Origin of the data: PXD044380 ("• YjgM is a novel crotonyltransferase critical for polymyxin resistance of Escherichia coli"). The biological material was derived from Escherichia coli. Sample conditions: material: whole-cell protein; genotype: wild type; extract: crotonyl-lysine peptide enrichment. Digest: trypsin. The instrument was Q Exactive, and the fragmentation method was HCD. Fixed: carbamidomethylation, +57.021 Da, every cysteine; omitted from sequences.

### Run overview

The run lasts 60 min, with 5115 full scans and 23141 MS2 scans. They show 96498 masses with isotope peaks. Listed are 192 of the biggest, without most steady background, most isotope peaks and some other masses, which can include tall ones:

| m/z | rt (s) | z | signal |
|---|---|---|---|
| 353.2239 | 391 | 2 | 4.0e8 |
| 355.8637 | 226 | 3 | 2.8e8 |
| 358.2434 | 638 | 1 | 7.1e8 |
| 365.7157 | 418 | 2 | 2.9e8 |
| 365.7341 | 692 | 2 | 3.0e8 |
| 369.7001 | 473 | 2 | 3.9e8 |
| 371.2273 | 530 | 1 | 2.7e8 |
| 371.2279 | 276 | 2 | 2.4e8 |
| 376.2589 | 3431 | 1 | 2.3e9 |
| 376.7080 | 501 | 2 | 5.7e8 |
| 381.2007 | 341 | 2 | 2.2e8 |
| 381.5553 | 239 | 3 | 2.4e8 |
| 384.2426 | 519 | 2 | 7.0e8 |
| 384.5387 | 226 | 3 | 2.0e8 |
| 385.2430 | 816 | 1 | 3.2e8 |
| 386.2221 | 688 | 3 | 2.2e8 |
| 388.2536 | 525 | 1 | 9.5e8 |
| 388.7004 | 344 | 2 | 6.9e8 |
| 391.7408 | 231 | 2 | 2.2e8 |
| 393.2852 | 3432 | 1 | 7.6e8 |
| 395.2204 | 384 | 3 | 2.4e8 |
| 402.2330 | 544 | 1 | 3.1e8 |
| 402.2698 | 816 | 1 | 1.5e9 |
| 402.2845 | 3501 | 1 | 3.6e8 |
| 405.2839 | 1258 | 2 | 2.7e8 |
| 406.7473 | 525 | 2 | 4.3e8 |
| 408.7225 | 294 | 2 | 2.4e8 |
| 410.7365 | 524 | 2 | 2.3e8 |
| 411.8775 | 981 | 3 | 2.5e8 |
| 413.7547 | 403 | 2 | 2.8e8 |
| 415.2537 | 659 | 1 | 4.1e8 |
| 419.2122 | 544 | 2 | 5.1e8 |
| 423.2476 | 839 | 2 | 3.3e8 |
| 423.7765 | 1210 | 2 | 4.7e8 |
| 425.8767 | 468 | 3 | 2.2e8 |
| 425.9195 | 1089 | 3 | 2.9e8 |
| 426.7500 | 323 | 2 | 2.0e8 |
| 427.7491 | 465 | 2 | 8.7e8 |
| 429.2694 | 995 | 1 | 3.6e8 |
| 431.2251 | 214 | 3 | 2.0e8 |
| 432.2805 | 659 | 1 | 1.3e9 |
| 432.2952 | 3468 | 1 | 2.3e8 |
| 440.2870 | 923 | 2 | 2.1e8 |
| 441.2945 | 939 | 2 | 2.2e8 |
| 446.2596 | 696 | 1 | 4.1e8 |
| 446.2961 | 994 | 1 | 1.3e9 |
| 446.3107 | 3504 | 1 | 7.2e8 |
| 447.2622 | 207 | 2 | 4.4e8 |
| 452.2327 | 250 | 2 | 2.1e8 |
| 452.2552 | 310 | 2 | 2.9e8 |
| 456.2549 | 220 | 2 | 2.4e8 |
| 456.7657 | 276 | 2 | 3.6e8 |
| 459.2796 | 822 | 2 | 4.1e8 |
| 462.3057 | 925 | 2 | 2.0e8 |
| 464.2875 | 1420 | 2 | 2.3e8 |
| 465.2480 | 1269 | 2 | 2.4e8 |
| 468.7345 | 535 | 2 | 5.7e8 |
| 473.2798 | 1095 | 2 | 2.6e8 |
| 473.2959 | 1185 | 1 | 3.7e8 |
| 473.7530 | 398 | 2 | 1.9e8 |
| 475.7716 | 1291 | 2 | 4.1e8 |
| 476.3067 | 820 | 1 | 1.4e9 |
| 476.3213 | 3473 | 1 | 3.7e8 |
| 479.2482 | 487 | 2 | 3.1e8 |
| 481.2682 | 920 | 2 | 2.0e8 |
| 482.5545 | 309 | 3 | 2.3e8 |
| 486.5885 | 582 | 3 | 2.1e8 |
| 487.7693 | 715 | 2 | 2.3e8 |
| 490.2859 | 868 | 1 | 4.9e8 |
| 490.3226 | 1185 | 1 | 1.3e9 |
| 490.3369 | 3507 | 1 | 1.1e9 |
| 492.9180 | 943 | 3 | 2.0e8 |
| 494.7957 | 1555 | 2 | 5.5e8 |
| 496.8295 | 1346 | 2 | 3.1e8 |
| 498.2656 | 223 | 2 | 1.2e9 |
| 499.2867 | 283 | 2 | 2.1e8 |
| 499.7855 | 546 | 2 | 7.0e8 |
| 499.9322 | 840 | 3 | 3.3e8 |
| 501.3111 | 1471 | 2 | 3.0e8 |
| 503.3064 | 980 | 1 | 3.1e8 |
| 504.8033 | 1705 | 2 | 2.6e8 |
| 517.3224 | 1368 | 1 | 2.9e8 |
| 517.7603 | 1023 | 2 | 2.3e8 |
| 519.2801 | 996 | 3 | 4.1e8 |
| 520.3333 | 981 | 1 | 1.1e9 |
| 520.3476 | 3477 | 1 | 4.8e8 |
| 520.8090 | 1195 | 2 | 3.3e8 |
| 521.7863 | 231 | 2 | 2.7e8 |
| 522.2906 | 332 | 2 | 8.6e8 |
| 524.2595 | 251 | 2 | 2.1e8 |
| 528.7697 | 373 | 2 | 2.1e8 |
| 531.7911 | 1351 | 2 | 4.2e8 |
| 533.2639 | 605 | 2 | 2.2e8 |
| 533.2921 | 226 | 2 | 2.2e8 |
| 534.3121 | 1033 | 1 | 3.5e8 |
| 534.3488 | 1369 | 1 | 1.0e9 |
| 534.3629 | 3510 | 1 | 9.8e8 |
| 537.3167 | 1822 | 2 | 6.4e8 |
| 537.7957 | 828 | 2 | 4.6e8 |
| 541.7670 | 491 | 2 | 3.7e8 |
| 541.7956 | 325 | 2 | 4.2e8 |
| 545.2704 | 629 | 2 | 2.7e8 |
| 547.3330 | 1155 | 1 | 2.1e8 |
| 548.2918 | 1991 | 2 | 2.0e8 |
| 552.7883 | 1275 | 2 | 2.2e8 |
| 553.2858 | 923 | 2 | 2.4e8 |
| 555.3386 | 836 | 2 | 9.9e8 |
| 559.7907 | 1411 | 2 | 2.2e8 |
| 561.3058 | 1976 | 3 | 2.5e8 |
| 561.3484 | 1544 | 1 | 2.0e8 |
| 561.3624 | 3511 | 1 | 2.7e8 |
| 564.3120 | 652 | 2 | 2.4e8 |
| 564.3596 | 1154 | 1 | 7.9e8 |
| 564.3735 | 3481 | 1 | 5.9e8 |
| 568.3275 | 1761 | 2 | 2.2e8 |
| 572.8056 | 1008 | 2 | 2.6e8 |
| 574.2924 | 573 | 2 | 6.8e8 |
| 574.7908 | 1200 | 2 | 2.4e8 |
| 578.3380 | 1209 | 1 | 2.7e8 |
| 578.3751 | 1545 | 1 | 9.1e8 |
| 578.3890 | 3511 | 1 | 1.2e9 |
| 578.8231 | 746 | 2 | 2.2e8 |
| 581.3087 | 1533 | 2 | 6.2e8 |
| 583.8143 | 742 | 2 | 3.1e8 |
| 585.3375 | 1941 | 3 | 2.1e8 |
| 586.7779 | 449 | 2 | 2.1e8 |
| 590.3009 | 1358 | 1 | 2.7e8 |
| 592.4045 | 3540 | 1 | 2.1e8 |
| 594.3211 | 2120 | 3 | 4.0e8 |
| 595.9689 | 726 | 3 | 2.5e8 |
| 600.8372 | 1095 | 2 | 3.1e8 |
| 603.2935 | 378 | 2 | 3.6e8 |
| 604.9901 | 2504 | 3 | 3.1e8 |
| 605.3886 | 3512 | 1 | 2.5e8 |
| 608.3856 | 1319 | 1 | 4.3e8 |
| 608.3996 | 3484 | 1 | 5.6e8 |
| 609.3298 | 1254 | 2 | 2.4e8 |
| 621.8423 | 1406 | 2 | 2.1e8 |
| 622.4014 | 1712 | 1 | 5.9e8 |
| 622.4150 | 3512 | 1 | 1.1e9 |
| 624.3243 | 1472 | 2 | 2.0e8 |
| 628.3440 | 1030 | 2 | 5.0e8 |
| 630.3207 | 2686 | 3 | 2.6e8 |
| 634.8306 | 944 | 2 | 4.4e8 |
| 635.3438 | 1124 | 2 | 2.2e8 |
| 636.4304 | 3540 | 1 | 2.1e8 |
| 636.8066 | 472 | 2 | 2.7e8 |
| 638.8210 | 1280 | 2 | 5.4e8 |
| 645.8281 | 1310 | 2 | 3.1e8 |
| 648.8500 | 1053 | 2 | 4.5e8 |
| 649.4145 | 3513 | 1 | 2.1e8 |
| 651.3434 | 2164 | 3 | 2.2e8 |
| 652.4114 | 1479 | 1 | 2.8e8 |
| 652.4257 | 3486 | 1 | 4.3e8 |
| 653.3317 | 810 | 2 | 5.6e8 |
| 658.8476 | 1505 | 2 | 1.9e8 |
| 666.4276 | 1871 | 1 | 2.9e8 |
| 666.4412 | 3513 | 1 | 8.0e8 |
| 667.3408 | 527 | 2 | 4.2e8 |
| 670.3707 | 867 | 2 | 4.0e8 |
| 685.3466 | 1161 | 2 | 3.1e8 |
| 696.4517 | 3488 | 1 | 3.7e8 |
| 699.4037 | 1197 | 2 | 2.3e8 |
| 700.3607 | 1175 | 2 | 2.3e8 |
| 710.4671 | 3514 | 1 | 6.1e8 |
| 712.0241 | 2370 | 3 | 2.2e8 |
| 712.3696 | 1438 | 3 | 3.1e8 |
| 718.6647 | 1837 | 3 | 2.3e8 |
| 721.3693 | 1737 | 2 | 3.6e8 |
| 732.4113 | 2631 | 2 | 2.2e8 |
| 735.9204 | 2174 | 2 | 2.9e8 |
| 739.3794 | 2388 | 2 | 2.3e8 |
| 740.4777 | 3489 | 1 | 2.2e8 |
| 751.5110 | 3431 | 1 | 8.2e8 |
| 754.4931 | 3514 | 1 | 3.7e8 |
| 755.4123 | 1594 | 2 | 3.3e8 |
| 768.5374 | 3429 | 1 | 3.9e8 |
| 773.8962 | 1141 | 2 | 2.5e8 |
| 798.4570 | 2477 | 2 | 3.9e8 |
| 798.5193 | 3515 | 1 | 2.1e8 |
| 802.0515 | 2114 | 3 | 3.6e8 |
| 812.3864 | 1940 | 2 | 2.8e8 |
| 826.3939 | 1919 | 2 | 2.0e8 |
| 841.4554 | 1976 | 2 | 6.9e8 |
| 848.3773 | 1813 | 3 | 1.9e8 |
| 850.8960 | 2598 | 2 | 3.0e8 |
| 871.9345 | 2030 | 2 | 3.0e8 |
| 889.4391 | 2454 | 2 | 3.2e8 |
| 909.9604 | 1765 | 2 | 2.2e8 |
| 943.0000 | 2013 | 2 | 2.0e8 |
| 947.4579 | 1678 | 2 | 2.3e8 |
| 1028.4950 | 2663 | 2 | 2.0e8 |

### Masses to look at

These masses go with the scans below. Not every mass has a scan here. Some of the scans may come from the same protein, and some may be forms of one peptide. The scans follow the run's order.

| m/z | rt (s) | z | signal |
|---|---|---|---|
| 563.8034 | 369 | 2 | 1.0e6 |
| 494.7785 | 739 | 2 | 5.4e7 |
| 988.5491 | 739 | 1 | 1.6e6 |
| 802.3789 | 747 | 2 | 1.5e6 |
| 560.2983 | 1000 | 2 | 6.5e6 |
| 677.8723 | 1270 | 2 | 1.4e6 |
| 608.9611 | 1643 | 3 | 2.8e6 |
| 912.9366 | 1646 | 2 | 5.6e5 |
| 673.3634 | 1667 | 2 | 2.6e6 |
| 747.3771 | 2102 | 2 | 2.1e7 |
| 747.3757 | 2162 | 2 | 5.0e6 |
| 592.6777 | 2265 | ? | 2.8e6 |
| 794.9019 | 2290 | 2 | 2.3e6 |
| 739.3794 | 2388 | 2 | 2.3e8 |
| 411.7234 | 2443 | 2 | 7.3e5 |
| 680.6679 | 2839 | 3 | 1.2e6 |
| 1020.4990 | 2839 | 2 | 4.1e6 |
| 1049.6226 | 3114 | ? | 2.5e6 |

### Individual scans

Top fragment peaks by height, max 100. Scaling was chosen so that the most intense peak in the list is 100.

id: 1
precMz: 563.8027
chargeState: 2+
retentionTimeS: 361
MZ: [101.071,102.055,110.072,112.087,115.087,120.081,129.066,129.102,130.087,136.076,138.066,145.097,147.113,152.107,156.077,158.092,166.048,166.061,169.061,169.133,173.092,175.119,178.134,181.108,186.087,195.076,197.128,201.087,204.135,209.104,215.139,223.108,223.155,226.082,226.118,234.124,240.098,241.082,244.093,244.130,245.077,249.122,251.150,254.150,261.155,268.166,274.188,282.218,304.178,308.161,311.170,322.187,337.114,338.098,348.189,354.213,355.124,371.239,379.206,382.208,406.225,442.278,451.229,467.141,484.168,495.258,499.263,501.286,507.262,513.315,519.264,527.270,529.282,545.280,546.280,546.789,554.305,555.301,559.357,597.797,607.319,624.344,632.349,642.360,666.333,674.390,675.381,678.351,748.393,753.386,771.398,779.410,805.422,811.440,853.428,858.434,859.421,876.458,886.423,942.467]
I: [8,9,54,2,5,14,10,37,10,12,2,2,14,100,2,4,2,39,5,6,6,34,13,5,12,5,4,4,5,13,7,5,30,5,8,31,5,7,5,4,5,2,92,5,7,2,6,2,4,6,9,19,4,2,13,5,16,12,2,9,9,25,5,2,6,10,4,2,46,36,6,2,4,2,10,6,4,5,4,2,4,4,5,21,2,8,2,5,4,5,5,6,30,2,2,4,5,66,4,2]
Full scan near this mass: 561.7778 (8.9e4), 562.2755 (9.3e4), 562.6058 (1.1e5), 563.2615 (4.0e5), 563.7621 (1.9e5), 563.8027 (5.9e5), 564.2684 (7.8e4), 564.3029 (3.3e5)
Hits:
* LHAGGK(cr)FSNK (prob. 99%)
From: DNA topoisomerase 4 subunit B (parE, P20083)
Ion assignments:
110.072 → imm. H
120.081 → imm. F
129.102 → y1-H2O
130.087 → y1-NH3
147.113 → y1
186.087 → internal-AGG
223.155 → a2
244.130 → y2-NH3
251.150 → b2
261.155 → y2
304.178 → b3-H2O
311.170 → internal-GGK(cr)
322.187 → b3
348.189 → y3
379.206 → b4
382.208 → internal-AGGK(cr)
495.258 → y4
507.262 → y9++
632.349 → b6
748.393 → y6
779.410 → b7
805.422 → y7
859.421 → y8-NH3
876.458 → y8

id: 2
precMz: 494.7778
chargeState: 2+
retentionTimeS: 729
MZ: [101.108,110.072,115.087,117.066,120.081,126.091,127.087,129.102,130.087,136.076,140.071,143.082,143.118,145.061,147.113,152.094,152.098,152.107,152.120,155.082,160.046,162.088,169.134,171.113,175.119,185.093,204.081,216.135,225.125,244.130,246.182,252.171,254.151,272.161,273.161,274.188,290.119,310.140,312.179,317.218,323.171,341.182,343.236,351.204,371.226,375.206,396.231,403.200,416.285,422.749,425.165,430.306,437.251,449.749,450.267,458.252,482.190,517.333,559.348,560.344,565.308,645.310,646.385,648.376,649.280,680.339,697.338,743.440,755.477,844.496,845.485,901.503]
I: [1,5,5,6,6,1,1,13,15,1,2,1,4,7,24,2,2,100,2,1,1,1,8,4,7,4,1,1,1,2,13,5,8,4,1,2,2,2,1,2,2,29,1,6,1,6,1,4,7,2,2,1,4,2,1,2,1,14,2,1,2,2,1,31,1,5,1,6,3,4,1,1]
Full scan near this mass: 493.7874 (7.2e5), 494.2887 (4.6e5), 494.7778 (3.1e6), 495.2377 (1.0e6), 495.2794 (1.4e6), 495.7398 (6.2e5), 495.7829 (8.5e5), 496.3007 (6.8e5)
Hits:
* SGK(cr)MTGIVK (prob. 99%)
From: Cold shock protein CspA (cspA, P0A9Y1)
Ion assignments:
101.108 → imm. K
117.066 → a2
129.102 → y1-H2O
130.087 → y1-NH3
145.061 → b2
147.113 → y1
246.182 → y2
254.151 → internal-TGI-H2O
272.161 → internal-TGI
290.119 → internal-MTG
323.171 → b3-H2O
341.182 → b3
371.226 → internal-TGIV
403.200 → internal-MTGI
416.285 → y4
422.749 → y7++
517.333 → y5
648.376 → y6
844.496 → y7

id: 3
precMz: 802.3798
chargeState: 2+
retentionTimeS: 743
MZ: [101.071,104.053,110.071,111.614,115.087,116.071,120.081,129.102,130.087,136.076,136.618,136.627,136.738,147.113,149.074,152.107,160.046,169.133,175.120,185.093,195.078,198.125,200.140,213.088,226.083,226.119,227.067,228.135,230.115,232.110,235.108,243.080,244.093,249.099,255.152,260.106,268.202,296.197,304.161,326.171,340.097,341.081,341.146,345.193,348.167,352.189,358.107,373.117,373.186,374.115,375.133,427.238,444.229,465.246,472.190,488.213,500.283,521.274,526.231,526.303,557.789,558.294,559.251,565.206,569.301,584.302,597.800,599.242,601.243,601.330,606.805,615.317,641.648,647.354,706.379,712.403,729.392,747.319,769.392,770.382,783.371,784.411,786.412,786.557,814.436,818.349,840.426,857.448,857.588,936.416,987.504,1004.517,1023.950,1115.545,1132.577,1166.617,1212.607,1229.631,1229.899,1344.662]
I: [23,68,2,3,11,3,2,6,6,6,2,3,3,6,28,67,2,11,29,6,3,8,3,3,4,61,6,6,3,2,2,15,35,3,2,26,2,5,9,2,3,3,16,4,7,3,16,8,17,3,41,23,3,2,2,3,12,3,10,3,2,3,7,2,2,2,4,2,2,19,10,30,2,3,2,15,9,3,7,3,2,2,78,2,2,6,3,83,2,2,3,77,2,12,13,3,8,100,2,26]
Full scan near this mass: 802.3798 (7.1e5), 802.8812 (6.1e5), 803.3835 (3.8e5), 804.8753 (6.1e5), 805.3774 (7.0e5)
Hits:
* MQDPQFAGQTK(cr)ER (prob. 99%)
From: DNA topoisomerase 4 subunit B (parE, P20083)
Ion assignments:
101.071 → imm. Q
104.053 → imm. M
120.081 → imm. F
175.120 → y1
185.093 → internal-DP-CO
198.125 → internal-PQ-CO
213.088 → internal-DP
226.119 → internal-PQ
230.115 → internal-QT
232.110 → a2
243.080 → b2-NH3
244.093 → internal-QD
260.106 → b2
304.161 → y2
326.171 → internal-K(cr)E
341.146 → internal-QDP
358.107 → b3-NH3
373.186 → internal-PQF
375.133 → b3
472.190 → b4
488.213 → internal-DPQF
500.283 → y3
557.789 → y9-H2O++
584.302 → y4-NH3
601.330 → y4
606.805 → y10-NH3++
615.317 → y10++
729.392 → y5
747.319 → b6
769.392 → y6-NH3
786.412 → y6
818.349 → b7
840.426 → y7-NH3
857.448 → y7
1004.517 → y8
1115.545 → y9-NH3
1132.577 → y9
1212.607 → y10-NH3
1229.631 → y10
1344.662 → y11

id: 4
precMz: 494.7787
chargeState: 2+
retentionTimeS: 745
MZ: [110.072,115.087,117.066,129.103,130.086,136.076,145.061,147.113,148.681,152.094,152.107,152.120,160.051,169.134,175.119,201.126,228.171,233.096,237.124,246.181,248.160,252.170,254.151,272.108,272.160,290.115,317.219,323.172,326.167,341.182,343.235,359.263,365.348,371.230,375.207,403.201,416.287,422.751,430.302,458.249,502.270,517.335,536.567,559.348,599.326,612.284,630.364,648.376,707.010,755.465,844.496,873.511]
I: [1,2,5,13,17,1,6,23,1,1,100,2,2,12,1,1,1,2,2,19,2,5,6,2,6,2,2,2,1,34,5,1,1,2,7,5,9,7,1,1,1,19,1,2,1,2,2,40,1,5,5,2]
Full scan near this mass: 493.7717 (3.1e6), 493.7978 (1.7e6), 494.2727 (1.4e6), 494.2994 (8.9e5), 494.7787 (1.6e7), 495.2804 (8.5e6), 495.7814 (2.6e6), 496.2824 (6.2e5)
The same precursor as scan 2 and at about the same time. Shared peaks include that scan's b3, y1, y2, y4, y5, y6, y7 and y7++.
Hits:
* SGK(cr)MTGIVK (prob. 99%)
From: Cold shock protein CspA (cspA, P0A9Y1)
Ion assignments:
117.066 → a2
129.103 → y1-H2O
130.086 → y1-NH3
145.061 → b2
147.113 → y1
228.171 → y2-H2O
233.096 → internal-MT
246.181 → y2
254.151 → internal-GK(cr)
272.108 → internal-MTG-H2O
272.160 → internal-TGI
290.115 → internal-MTG
323.172 → b3-H2O
341.182 → b3
359.263 → y3
371.230 → internal-TGIV
403.201 → internal-MTGI
416.287 → y4
422.751 → y7++
517.335 → y5
612.284 → b6-H2O
630.364 → y6-H2O
648.376 → y6
844.496 → y7

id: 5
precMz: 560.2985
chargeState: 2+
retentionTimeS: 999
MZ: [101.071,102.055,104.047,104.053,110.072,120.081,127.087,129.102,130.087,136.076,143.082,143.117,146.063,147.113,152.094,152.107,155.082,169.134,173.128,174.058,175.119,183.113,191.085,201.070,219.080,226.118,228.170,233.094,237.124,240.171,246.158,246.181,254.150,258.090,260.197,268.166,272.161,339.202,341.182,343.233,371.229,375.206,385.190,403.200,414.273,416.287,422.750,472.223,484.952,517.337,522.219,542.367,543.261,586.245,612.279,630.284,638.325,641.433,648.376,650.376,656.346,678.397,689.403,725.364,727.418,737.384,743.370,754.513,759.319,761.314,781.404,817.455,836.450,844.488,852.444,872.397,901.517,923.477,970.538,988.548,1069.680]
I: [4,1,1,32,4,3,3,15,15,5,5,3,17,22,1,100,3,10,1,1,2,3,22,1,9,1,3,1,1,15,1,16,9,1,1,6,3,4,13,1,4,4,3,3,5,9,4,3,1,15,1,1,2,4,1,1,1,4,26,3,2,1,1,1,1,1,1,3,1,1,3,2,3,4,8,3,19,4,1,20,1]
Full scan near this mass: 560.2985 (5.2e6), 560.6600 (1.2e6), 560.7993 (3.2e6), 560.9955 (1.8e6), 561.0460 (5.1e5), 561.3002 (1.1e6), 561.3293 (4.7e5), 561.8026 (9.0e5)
Relative to scan 4, the neutral mass is about 131.04 Da heavier. Shared peaks include that scan's y1, y2, y4, y5, y6 and y7++. Moved by the same mass: that scan's b3 to 472.223 (b4 here).
Hits:
* MSGK(cr)MTGIVK (prob. 99%)
From: Cold shock protein CspA (cspA, P0A9Y1)
Ion assignments:
104.053 → imm. M
129.102 → y1-H2O
130.087 → y1-NH3
147.113 → y1
191.085 → a2
201.070 → b2-H2O
219.080 → b2
228.170 → y2-H2O
233.094 → internal-MT
246.181 → y2
254.150 → internal-GK(cr)
258.090 → b3-H2O
272.161 → internal-TGI
341.182 → internal-SGK(cr)
371.229 → internal-TGIV
385.190 → internal-GK(cr)M
403.200 → internal-MTGI
416.287 → y4
422.750 → y7++
472.223 → b4
517.337 → y5
648.376 → y6
901.517 → y8
970.538 → y9-H2O
988.548 → y9

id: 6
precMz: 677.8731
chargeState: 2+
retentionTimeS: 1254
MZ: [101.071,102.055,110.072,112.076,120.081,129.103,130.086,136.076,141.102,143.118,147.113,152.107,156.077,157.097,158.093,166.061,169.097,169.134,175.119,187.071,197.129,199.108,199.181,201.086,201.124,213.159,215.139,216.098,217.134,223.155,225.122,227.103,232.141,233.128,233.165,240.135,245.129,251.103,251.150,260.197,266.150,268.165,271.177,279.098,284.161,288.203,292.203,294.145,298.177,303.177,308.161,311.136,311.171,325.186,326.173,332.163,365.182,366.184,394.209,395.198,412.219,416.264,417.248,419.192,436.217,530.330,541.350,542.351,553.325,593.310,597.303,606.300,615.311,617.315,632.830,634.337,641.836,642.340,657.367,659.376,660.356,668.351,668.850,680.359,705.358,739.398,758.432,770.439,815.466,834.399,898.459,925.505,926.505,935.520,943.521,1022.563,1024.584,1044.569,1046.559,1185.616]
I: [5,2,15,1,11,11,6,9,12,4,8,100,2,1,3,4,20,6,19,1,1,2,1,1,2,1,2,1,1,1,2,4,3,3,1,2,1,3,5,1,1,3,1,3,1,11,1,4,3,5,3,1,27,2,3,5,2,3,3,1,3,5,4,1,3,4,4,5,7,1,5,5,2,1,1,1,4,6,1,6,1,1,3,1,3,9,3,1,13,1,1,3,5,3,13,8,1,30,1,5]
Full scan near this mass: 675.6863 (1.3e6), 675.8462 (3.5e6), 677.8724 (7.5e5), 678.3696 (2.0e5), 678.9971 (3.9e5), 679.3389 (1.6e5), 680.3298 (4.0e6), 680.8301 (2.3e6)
Hits: unknown

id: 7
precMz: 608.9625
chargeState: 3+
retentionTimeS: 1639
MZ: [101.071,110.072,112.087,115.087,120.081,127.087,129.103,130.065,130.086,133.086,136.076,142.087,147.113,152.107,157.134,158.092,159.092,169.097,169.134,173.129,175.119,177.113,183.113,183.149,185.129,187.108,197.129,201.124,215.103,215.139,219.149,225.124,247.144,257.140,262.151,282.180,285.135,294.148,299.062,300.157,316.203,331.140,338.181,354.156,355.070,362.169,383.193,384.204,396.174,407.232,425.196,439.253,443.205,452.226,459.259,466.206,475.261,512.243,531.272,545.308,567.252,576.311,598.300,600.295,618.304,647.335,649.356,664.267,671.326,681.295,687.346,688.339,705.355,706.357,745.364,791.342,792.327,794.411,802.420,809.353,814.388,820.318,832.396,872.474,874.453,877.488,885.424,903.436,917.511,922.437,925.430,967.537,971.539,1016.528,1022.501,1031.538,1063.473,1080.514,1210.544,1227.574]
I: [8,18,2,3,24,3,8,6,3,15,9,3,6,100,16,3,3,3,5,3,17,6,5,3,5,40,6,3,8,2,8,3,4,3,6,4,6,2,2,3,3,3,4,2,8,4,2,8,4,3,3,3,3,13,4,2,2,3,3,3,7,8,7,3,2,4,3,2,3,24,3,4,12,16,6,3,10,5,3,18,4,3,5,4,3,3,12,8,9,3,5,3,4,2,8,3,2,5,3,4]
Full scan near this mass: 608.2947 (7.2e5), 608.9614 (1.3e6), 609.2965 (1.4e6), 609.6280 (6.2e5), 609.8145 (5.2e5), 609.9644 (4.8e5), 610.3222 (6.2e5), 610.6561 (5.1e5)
Hits:
* DVFVHFSAIQNDNYR (prob. 99%)
From: a variant or close relative of Cold shock protein CspA (cspA, P0A9Y1)
Ion assignments:
101.071 → imm. Q
110.072 → imm. H
112.087 → imm. R-NH3
120.081 → imm. F
136.076 → imm. Y
158.092 → y1-NH3
175.119 → y1
187.108 → a2
215.103 → b2
338.181 → y2
362.169 → b3
384.204 → internal-FVH
396.174 → y6-H2O++
443.205 → internal-HFSA
452.226 → y3
531.272 → internal-FVHF
567.252 → y4
598.300 → b5
664.267 → y5-NH3
681.295 → y5
745.364 → b6
791.342 → y6-H2O
792.327 → y6-NH3
809.353 → y6
814.388 → b7-H2O
832.396 → b7
885.424 → b8-H2O
903.436 → b8
922.437 → y7
1016.528 → b9
1063.473 → y9-NH3
1080.514 → y9
1210.544 → y10-NH3
1227.574 → y10

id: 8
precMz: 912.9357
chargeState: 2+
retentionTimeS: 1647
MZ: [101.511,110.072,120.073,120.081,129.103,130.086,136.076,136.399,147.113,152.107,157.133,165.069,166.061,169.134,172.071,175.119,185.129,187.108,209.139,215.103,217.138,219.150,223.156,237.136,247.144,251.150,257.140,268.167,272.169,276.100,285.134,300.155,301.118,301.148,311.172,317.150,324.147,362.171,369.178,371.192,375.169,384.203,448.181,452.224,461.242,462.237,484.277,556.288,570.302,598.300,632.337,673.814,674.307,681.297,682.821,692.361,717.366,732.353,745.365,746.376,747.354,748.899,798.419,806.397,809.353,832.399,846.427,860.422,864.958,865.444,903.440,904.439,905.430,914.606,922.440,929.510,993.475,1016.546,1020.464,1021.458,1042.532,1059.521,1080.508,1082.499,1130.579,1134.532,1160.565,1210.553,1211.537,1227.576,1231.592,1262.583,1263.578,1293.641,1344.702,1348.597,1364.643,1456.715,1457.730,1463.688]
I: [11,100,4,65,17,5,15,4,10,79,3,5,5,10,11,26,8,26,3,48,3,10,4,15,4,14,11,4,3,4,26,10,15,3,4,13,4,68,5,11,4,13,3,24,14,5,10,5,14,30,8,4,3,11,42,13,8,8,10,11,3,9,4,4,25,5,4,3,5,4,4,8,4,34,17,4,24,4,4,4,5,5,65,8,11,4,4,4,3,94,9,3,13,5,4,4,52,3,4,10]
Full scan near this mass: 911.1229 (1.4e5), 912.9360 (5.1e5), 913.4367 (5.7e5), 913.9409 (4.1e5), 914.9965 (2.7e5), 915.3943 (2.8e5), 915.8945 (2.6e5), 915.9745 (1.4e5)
Same neutral mass as scan 7, in a different charge state and at about the same time. Recurring here: scan 7's b8, y1, y3, y5, y6, y7, y9 and y10.
Hits:
* DVFVHFSAIQNDNYR (prob. 99%)
From: a variant or close relative of Cold shock protein CspA (cspA, P0A9Y1)
Ion assignments:
110.072 → imm. H
120.081 → imm. F
136.076 → imm. Y
157.133 → internal-AI-CO
175.119 → y1
185.129 → internal-AI
187.108 → a2
209.139 → internal-VH-CO
215.103 → b2
219.150 → internal-VF-CO
237.136 → internal-VH
247.144 → internal-VF
257.140 → internal-HF-CO
285.134 → internal-HF
362.171 → b3
384.203 → internal-FVH
452.224 → y3
461.242 → b4
570.302 → a5
598.300 → b5
673.814 → y11-H2O++
674.307 → y11-NH3++
681.297 → y5
682.821 → y11++
732.353 → y12++
745.365 → b6
809.353 → y6
832.399 → b7
846.427 → y14-H2O++
903.440 → b8
922.440 → y7
993.475 → y8
1080.508 → y9
1210.553 → y10-NH3
1227.576 → y10
1364.643 → y11
1463.688 → y12

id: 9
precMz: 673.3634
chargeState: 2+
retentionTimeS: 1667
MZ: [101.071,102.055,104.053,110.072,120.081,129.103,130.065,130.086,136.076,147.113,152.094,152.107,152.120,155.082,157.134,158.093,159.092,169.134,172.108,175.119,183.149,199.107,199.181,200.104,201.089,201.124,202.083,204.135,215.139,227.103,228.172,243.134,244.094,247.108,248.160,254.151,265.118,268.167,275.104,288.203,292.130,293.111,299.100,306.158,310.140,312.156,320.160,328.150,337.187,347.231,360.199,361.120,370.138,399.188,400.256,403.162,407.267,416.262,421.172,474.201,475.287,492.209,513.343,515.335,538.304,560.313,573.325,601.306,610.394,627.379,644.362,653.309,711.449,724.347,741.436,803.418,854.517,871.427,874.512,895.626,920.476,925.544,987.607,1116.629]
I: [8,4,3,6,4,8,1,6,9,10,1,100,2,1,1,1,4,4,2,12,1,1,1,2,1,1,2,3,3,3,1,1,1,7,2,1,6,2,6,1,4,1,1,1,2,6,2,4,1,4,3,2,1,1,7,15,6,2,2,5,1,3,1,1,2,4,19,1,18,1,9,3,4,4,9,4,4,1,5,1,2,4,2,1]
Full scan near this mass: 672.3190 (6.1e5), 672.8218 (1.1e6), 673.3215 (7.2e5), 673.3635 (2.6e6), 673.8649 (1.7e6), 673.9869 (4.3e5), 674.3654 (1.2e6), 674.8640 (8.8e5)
Hits:
* EYQAIMPLK(cr)GK (prob. 99%)
From: DNA topoisomerase 4 subunit B (parE, P20083)
Ion assignments:
101.071 → imm. Q
102.055 → a1
104.053 → imm. M
129.103 → y1-H2O
130.086 → y1-NH3
136.076 → imm. Y
147.113 → y1
204.135 → y2
265.118 → a2
275.104 → b2-H2O
293.111 → b2
400.256 → y3
403.162 → b3-H2O
407.267 → internal-PLK(cr)
421.172 → b3
474.201 → b4-H2O
492.209 → b4
513.343 → y4
538.304 → internal-MPLK(cr)
610.394 → y5
741.436 → y6
854.517 → y7
925.544 → y8

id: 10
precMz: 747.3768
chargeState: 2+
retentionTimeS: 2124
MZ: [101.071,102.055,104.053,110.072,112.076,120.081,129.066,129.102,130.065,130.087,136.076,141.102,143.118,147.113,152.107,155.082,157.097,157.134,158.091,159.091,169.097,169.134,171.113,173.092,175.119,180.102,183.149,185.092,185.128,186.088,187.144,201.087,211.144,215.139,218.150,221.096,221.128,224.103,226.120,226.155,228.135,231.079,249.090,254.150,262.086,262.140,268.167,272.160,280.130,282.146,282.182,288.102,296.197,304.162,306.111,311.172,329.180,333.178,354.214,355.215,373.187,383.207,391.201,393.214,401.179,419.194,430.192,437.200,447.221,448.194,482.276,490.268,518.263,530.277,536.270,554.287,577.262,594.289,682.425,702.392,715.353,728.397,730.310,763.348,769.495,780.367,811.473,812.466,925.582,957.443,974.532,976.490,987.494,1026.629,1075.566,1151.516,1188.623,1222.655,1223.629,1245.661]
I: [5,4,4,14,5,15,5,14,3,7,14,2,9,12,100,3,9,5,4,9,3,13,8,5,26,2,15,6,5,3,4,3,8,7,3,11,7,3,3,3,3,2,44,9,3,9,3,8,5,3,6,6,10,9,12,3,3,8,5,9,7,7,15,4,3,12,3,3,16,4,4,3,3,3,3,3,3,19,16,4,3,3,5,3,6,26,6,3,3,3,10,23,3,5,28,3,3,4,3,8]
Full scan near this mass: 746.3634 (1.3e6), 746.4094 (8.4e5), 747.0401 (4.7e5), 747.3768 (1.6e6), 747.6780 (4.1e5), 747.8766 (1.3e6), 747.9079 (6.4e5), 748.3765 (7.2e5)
Hits:
* M(ox)TGIVK(cr)WFNADK (prob. 65%)
* M(ox)TGLVK(cr)WFNADK (prob. 30%)
From: Cold shock protein CspA (cspA, P0A9Y1) (or a close relative)
Ion assignments (first sequence):
104.053 → imm. M
120.081 → imm. F
129.102 → y1-H2O
130.087 → y1-NH3
147.113 → y1
159.091 → imm. W
185.092 → b2-CH4SO
221.096 → a2
231.079 → b2-H2O
249.090 → b2
254.150 → internal-TGI-H2O
262.140 → y2
272.160 → internal-TGI
288.102 → b3-H2O
306.111 → b3
333.178 → y3
391.201 → a4
419.194 → b4
430.192 → y4-NH3
447.221 → y4
448.194 → internal-WFN
482.276 → internal-VK(cr)W
490.268 → a5
518.263 → b5
530.277 → internal-K(cr)WF
577.262 → y5-NH3
594.289 → y5
763.348 → y6-NH3
780.367 → y6
976.490 → y7
1075.566 → y8
1245.661 → y10

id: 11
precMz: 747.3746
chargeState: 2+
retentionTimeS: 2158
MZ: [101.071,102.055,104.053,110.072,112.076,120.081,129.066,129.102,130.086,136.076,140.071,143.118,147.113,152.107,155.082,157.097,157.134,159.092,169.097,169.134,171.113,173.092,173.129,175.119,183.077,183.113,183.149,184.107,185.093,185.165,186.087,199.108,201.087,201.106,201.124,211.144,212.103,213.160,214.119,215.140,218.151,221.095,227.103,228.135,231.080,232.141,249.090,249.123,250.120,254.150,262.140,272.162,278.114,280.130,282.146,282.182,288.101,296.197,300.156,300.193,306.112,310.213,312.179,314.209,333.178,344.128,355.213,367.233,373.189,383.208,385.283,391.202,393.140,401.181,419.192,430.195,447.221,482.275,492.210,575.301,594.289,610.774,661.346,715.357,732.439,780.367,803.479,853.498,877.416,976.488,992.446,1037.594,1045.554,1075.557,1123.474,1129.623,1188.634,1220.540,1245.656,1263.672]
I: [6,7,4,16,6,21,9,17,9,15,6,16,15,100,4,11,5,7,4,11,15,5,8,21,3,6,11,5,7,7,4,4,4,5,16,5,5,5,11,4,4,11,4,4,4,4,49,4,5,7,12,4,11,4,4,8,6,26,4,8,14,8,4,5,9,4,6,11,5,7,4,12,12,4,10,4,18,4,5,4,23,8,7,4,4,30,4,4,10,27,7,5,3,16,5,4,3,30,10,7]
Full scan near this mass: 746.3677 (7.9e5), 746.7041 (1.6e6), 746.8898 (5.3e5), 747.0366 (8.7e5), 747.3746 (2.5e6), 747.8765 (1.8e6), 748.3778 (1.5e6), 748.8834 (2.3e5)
Hits:
* M(ox)TGIVK(cr)WFNADK (prob. 65%)
* M(ox)TGLVK(cr)WFNADK (prob. 30%)
From: Cold shock protein CspA (cspA, P0A9Y1) (or a close relative)
Ion assignments (first sequence):
104.053 → imm. M
120.081 → imm. F
129.102 → y1-H2O
130.086 → y1-NH3
147.113 → y1
159.092 → imm. W
185.093 → b2-CH4SO
221.095 → a2
231.080 → b2-H2O
249.090 → b2
254.150 → internal-TGI-H2O
262.140 → y2
272.162 → internal-TGI
278.114 → a3
288.101 → b3-H2O
306.112 → b3
333.178 → y3
391.202 → a4
401.181 → b4-H2O
419.192 → b4
430.195 → y4-NH3
447.221 → y4
482.275 → internal-VK(cr)W
594.289 → y5
780.367 → y6
976.488 → y7
1075.557 → y8
1188.634 → y9
1245.656 → y10

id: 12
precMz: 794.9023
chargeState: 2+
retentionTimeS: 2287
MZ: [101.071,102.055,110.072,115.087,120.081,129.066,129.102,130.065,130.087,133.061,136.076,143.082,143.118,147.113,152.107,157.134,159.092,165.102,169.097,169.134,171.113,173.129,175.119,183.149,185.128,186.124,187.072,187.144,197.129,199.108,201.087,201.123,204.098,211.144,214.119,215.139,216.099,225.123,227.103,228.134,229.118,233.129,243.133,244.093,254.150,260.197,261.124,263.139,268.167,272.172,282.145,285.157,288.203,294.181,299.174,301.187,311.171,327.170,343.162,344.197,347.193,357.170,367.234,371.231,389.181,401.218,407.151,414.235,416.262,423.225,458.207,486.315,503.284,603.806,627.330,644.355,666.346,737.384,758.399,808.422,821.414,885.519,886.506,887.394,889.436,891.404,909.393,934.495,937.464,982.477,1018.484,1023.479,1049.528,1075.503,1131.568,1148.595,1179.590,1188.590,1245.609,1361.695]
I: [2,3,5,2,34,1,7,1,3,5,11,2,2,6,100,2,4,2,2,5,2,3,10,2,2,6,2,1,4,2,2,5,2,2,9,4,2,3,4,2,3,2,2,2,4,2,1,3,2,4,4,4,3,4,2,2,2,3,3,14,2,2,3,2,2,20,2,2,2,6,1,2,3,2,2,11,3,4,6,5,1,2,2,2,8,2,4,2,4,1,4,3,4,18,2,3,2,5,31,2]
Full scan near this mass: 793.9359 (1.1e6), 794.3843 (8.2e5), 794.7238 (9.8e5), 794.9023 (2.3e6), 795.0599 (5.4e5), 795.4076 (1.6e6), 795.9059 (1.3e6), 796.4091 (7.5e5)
Hits:
* FK(cr)GLGEMNPMQLR (prob. 99%)
From: DNA topoisomerase 4 subunit B (parE, P20083)
Ion assignments:
101.071 → imm. Q
102.055 → imm. E
120.081 → imm. F
175.119 → y1
228.134 → internal-GLG
288.203 → y2
327.170 → b2-NH3
344.197 → b2
367.234 → internal-K(cr)GL
401.218 → b3
416.262 → y3
627.330 → y5-NH3
644.355 → y5
758.399 → y6
889.436 → y7
1018.484 → y8
1075.503 → y9
1188.590 → y10
1245.609 → y11

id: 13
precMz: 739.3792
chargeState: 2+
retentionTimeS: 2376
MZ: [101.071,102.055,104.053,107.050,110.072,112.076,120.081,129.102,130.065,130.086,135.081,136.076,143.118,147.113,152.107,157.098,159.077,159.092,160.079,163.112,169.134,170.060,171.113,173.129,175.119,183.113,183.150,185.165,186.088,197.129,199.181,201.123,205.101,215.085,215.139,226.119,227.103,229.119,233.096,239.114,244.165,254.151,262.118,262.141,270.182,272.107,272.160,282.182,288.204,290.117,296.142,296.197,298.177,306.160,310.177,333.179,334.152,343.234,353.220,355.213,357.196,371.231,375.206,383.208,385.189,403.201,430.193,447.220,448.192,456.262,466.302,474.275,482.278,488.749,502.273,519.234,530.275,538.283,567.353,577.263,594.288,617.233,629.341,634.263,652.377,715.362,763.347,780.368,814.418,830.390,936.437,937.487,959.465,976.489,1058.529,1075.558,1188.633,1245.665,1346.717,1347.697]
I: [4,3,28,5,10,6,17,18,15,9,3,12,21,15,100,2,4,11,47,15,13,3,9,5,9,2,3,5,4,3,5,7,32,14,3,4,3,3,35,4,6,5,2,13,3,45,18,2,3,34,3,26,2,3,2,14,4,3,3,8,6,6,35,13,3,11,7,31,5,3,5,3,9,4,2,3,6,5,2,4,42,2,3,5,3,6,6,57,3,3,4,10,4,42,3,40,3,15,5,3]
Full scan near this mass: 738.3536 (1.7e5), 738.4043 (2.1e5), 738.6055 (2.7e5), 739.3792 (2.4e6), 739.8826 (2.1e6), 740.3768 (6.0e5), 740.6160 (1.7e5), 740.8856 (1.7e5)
Hits:
* MTGIVK(cr)WFNADK (prob. 65%)
* MTGLVK(cr)WFNADK (prob. 30%)
From: Cold shock protein CspA (cspA, P0A9Y1) (or a close relative)
Ion assignments (first sequence):
104.053 → imm. M
120.081 → imm. F
129.102 → y1-H2O
130.086 → y1-NH3
143.118 → internal-GI-CO
147.113 → y1
159.077 → internal-TG
159.092 → imm. W
171.113 → internal-GI
186.088 → internal-NA
205.101 → a2
215.085 → b2-H2O
233.096 → b2
254.151 → internal-TGI-H2O
262.118 → internal-FN
262.141 → y2
270.182 → internal-GIV
272.107 → b3-H2O
272.160 → internal-TGI
290.117 → b3
296.197 → internal-VK(cr)
333.179 → y3
355.213 → internal-K(cr)W-CO
371.231 → internal-TGIV
375.206 → a4
383.208 → internal-K(cr)W
385.189 → b4-H2O
403.201 → b4
430.193 → y4-NH3
447.220 → y4
466.302 → internal-GIVK(cr)
474.275 → a5
482.278 → internal-VK(cr)W
488.749 → y7++
502.273 → b5
519.234 → internal-WFNA
530.275 → internal-K(cr)WF
538.283 → y8++
577.263 → y5-NH3
594.288 → y5
629.341 → internal-VK(cr)WF
763.347 → y6-NH3
780.368 → y6
959.465 → y7-NH3
976.489 → y7
1058.529 → y8-NH3
1075.558 → y8
1188.633 → y9
1245.665 → y10
1346.717 → y11

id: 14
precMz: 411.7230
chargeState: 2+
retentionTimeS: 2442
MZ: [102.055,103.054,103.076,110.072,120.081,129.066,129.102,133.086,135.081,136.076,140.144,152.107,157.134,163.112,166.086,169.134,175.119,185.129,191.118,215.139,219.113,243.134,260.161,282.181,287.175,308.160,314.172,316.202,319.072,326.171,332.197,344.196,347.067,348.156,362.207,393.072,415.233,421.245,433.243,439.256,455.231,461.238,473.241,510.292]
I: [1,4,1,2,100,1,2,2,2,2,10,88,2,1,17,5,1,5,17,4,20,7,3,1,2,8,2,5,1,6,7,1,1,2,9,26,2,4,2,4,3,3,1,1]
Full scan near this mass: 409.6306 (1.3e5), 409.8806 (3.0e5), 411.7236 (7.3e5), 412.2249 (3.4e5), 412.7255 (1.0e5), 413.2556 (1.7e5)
Hits: no confident match

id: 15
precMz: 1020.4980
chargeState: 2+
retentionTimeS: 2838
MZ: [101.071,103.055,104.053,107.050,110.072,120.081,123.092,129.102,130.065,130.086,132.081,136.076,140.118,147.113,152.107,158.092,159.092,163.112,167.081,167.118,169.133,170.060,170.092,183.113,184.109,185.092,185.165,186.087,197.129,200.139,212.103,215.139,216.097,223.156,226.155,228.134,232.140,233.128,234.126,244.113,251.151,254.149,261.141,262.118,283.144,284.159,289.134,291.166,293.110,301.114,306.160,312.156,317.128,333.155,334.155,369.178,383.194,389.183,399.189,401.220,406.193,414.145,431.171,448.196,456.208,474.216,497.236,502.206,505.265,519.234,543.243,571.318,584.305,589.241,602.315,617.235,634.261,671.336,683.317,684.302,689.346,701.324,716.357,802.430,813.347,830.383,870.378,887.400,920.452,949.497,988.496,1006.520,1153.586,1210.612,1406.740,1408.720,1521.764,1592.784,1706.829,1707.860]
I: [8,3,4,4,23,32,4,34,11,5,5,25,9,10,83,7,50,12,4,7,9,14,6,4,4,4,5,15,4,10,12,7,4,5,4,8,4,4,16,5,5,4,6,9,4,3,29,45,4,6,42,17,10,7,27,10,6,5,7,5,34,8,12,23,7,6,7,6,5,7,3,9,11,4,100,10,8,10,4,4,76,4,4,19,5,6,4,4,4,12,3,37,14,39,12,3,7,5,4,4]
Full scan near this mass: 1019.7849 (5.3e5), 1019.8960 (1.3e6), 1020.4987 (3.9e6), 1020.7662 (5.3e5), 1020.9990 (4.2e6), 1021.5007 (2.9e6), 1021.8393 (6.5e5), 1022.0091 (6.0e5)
Hits:
* WFNADK(cr)GFGFISPVDGSK (prob. 99%)
From: a variant or close relative of Cold shock protein CspA (cspA, P0A9Y1)
Ion assignments:
120.081 → imm. F
129.102 → y1-H2O
130.086 → y1-NH3
147.113 → y1
158.092 → internal-NA-CO
159.092 → imm. W
167.081 → internal-SP-H2O
169.133 → internal-PV-CO
185.092 → internal-SP
186.087 → internal-NA
197.129 → internal-PV
226.155 → internal-K(cr)G-CO
254.149 → internal-K(cr)G
262.118 → internal-FN
284.159 → internal-SPV
291.166 → y3
301.114 → internal-NAD
306.160 → a2
312.156 → internal-DK(cr)
333.155 → internal-FNA
334.155 → b2
369.178 → internal-DK(cr)G
383.194 → internal-ADK(cr)
399.189 → internal-SPVD
401.220 → internal-K(cr)GF
406.193 → y4
431.171 → b3-NH3
448.196 → b3
456.208 → internal-PVDGS
497.236 → internal-NADK(cr)
502.206 → b4-NH3
505.265 → y5
519.234 → b4
584.305 → y6-H2O
602.315 → y6
617.235 → b5-NH3
634.261 → b5
671.336 → y7-H2O
689.346 → y7
802.430 → y8
830.383 → b6
870.378 → b7-NH3
887.400 → b7
949.497 → y9
1006.520 → y10
1153.586 → y11
1210.612 → y12
1406.740 → y13
1521.764 → y14
1592.784 → y15
1706.829 → y16

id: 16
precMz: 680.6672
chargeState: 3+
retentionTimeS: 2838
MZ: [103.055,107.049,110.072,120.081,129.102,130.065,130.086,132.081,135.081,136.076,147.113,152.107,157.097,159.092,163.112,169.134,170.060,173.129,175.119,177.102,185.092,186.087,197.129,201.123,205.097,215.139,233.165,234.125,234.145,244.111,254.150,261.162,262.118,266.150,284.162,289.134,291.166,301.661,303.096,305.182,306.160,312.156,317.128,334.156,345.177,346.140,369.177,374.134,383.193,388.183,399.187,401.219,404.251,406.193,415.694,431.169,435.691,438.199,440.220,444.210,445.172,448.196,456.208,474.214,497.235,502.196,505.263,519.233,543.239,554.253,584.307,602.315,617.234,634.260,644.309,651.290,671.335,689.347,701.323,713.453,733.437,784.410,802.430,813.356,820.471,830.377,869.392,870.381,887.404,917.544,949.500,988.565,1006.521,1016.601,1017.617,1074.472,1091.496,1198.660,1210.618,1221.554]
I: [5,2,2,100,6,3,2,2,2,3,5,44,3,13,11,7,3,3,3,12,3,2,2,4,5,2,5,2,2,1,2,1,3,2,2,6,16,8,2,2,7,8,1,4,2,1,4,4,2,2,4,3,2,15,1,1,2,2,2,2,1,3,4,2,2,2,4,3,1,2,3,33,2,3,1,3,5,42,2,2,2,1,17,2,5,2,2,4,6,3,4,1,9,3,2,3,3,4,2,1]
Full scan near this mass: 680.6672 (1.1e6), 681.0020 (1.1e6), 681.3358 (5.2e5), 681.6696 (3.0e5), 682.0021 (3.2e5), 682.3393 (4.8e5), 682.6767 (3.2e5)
The same neutral mass as scan 15, in a different charge state and at about the same time. The peaks in common include scan 15's y4, y5, y6, y7, y8, y9, y10 and y12.
Hits:
* WFNADK(cr)GFGFISPVDGSK (prob. 99%)
From: a variant or close relative of Cold shock protein CspA (cspA, P0A9Y1)
Ion assignments:
120.081 → imm. F
129.102 → y1-H2O
130.086 → y1-NH3
147.113 → y1
157.097 → internal-SP-CO
159.092 → imm. W
169.134 → internal-PV-CO
173.129 → internal-IS-CO
177.102 → internal-GF-CO
185.092 → internal-SP
186.087 → internal-NA
197.129 → internal-PV
201.123 → internal-IS
205.097 → internal-GF
233.165 → internal-FI-CO
234.125 → internal-FN-CO
234.145 → y2
254.150 → internal-K(cr)G
261.162 → internal-FI
262.118 → internal-FN
266.150 → internal-SPV-H2O
284.162 → internal-SPV
291.166 → y3
301.661 → y6++
306.160 → a2
312.156 → internal-DK(cr)
334.156 → b2
345.177 → y7++
369.177 → internal-DK(cr)G
383.193 → internal-ADK(cr)
388.183 → y4-H2O
399.187 → internal-SPVD
401.219 → internal-K(cr)GF
406.193 → y4
415.694 → b6++
431.169 → b3-NH3
435.691 → b7-NH3++
444.210 → b7++
448.196 → b3
456.208 → internal-PVDGS
497.235 → internal-NADK(cr)
505.263 → y5
519.233 → b4
584.307 → y6-H2O
602.315 → y6
617.234 → b5-NH3
634.260 → b5
671.335 → y7-H2O
689.347 → y7
802.430 → y8
813.356 → b6-NH3
830.377 → b6
869.392 → b7-H2O
870.381 → b7-NH3
887.404 → b7
949.500 → y9
1006.521 → y10
1074.472 → b9-NH3
1091.496 → b9
1210.618 → y12

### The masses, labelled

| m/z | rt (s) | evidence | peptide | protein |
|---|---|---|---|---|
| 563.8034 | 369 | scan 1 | LHAGGK(cr)FSNK | parE |
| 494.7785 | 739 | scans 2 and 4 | SGK(cr)MTGIVK | cspA |
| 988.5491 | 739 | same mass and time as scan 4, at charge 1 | SGK(cr)MTGIVK | cspA |
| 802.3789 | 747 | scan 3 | MQDPQFAGQTK(cr)ER | parE |
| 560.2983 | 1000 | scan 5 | MSGK(cr)MTGIVK | cspA |
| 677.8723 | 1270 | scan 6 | unlabelled | - |
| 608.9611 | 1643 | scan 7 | DVFVHFSAIQNDNYR | a variant or close relative of cspA |
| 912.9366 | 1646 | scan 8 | DVFVHFSAIQNDNYR | a variant or close relative of cspA |
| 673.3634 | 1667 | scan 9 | EYQAIMPLK(cr)GK | parE |
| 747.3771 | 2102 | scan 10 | M(ox)TGIVK(cr)WFNADK (I or L uncertain) | cspA (or a close relative) |
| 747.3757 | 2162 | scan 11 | M(ox)TGIVK(cr)WFNADK (I or L uncertain) | cspA (or a close relative) |
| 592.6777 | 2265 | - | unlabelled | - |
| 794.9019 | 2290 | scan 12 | FK(cr)GLGEMNPMQLR | parE |
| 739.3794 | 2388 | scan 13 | MTGIVK(cr)WFNADK (I or L uncertain) | cspA (or a close relative) |
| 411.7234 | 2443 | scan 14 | unlabelled | - |
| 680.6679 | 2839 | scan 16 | WFNADK(cr)GFGFISPVDGSK | a variant or close relative of cspA |
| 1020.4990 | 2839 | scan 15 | WFNADK(cr)GFGFISPVDGSK | a variant or close relative of cspA |
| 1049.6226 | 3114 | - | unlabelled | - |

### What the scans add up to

- Scans 1, 3, 9 and 12: 4 peptides of DNA topoisomerase 4 subunit B (parE, P20083). These scans cover residues 94-103, 324-336, 433-443 and 563-575 of its 630 residues.
- Scans 2, 4, 5, 7, 8, 10, 11, 13, 15 and 16: 5 peptides of Cold shock protein CspA (cspA, P0A9Y1) or of its close relatives.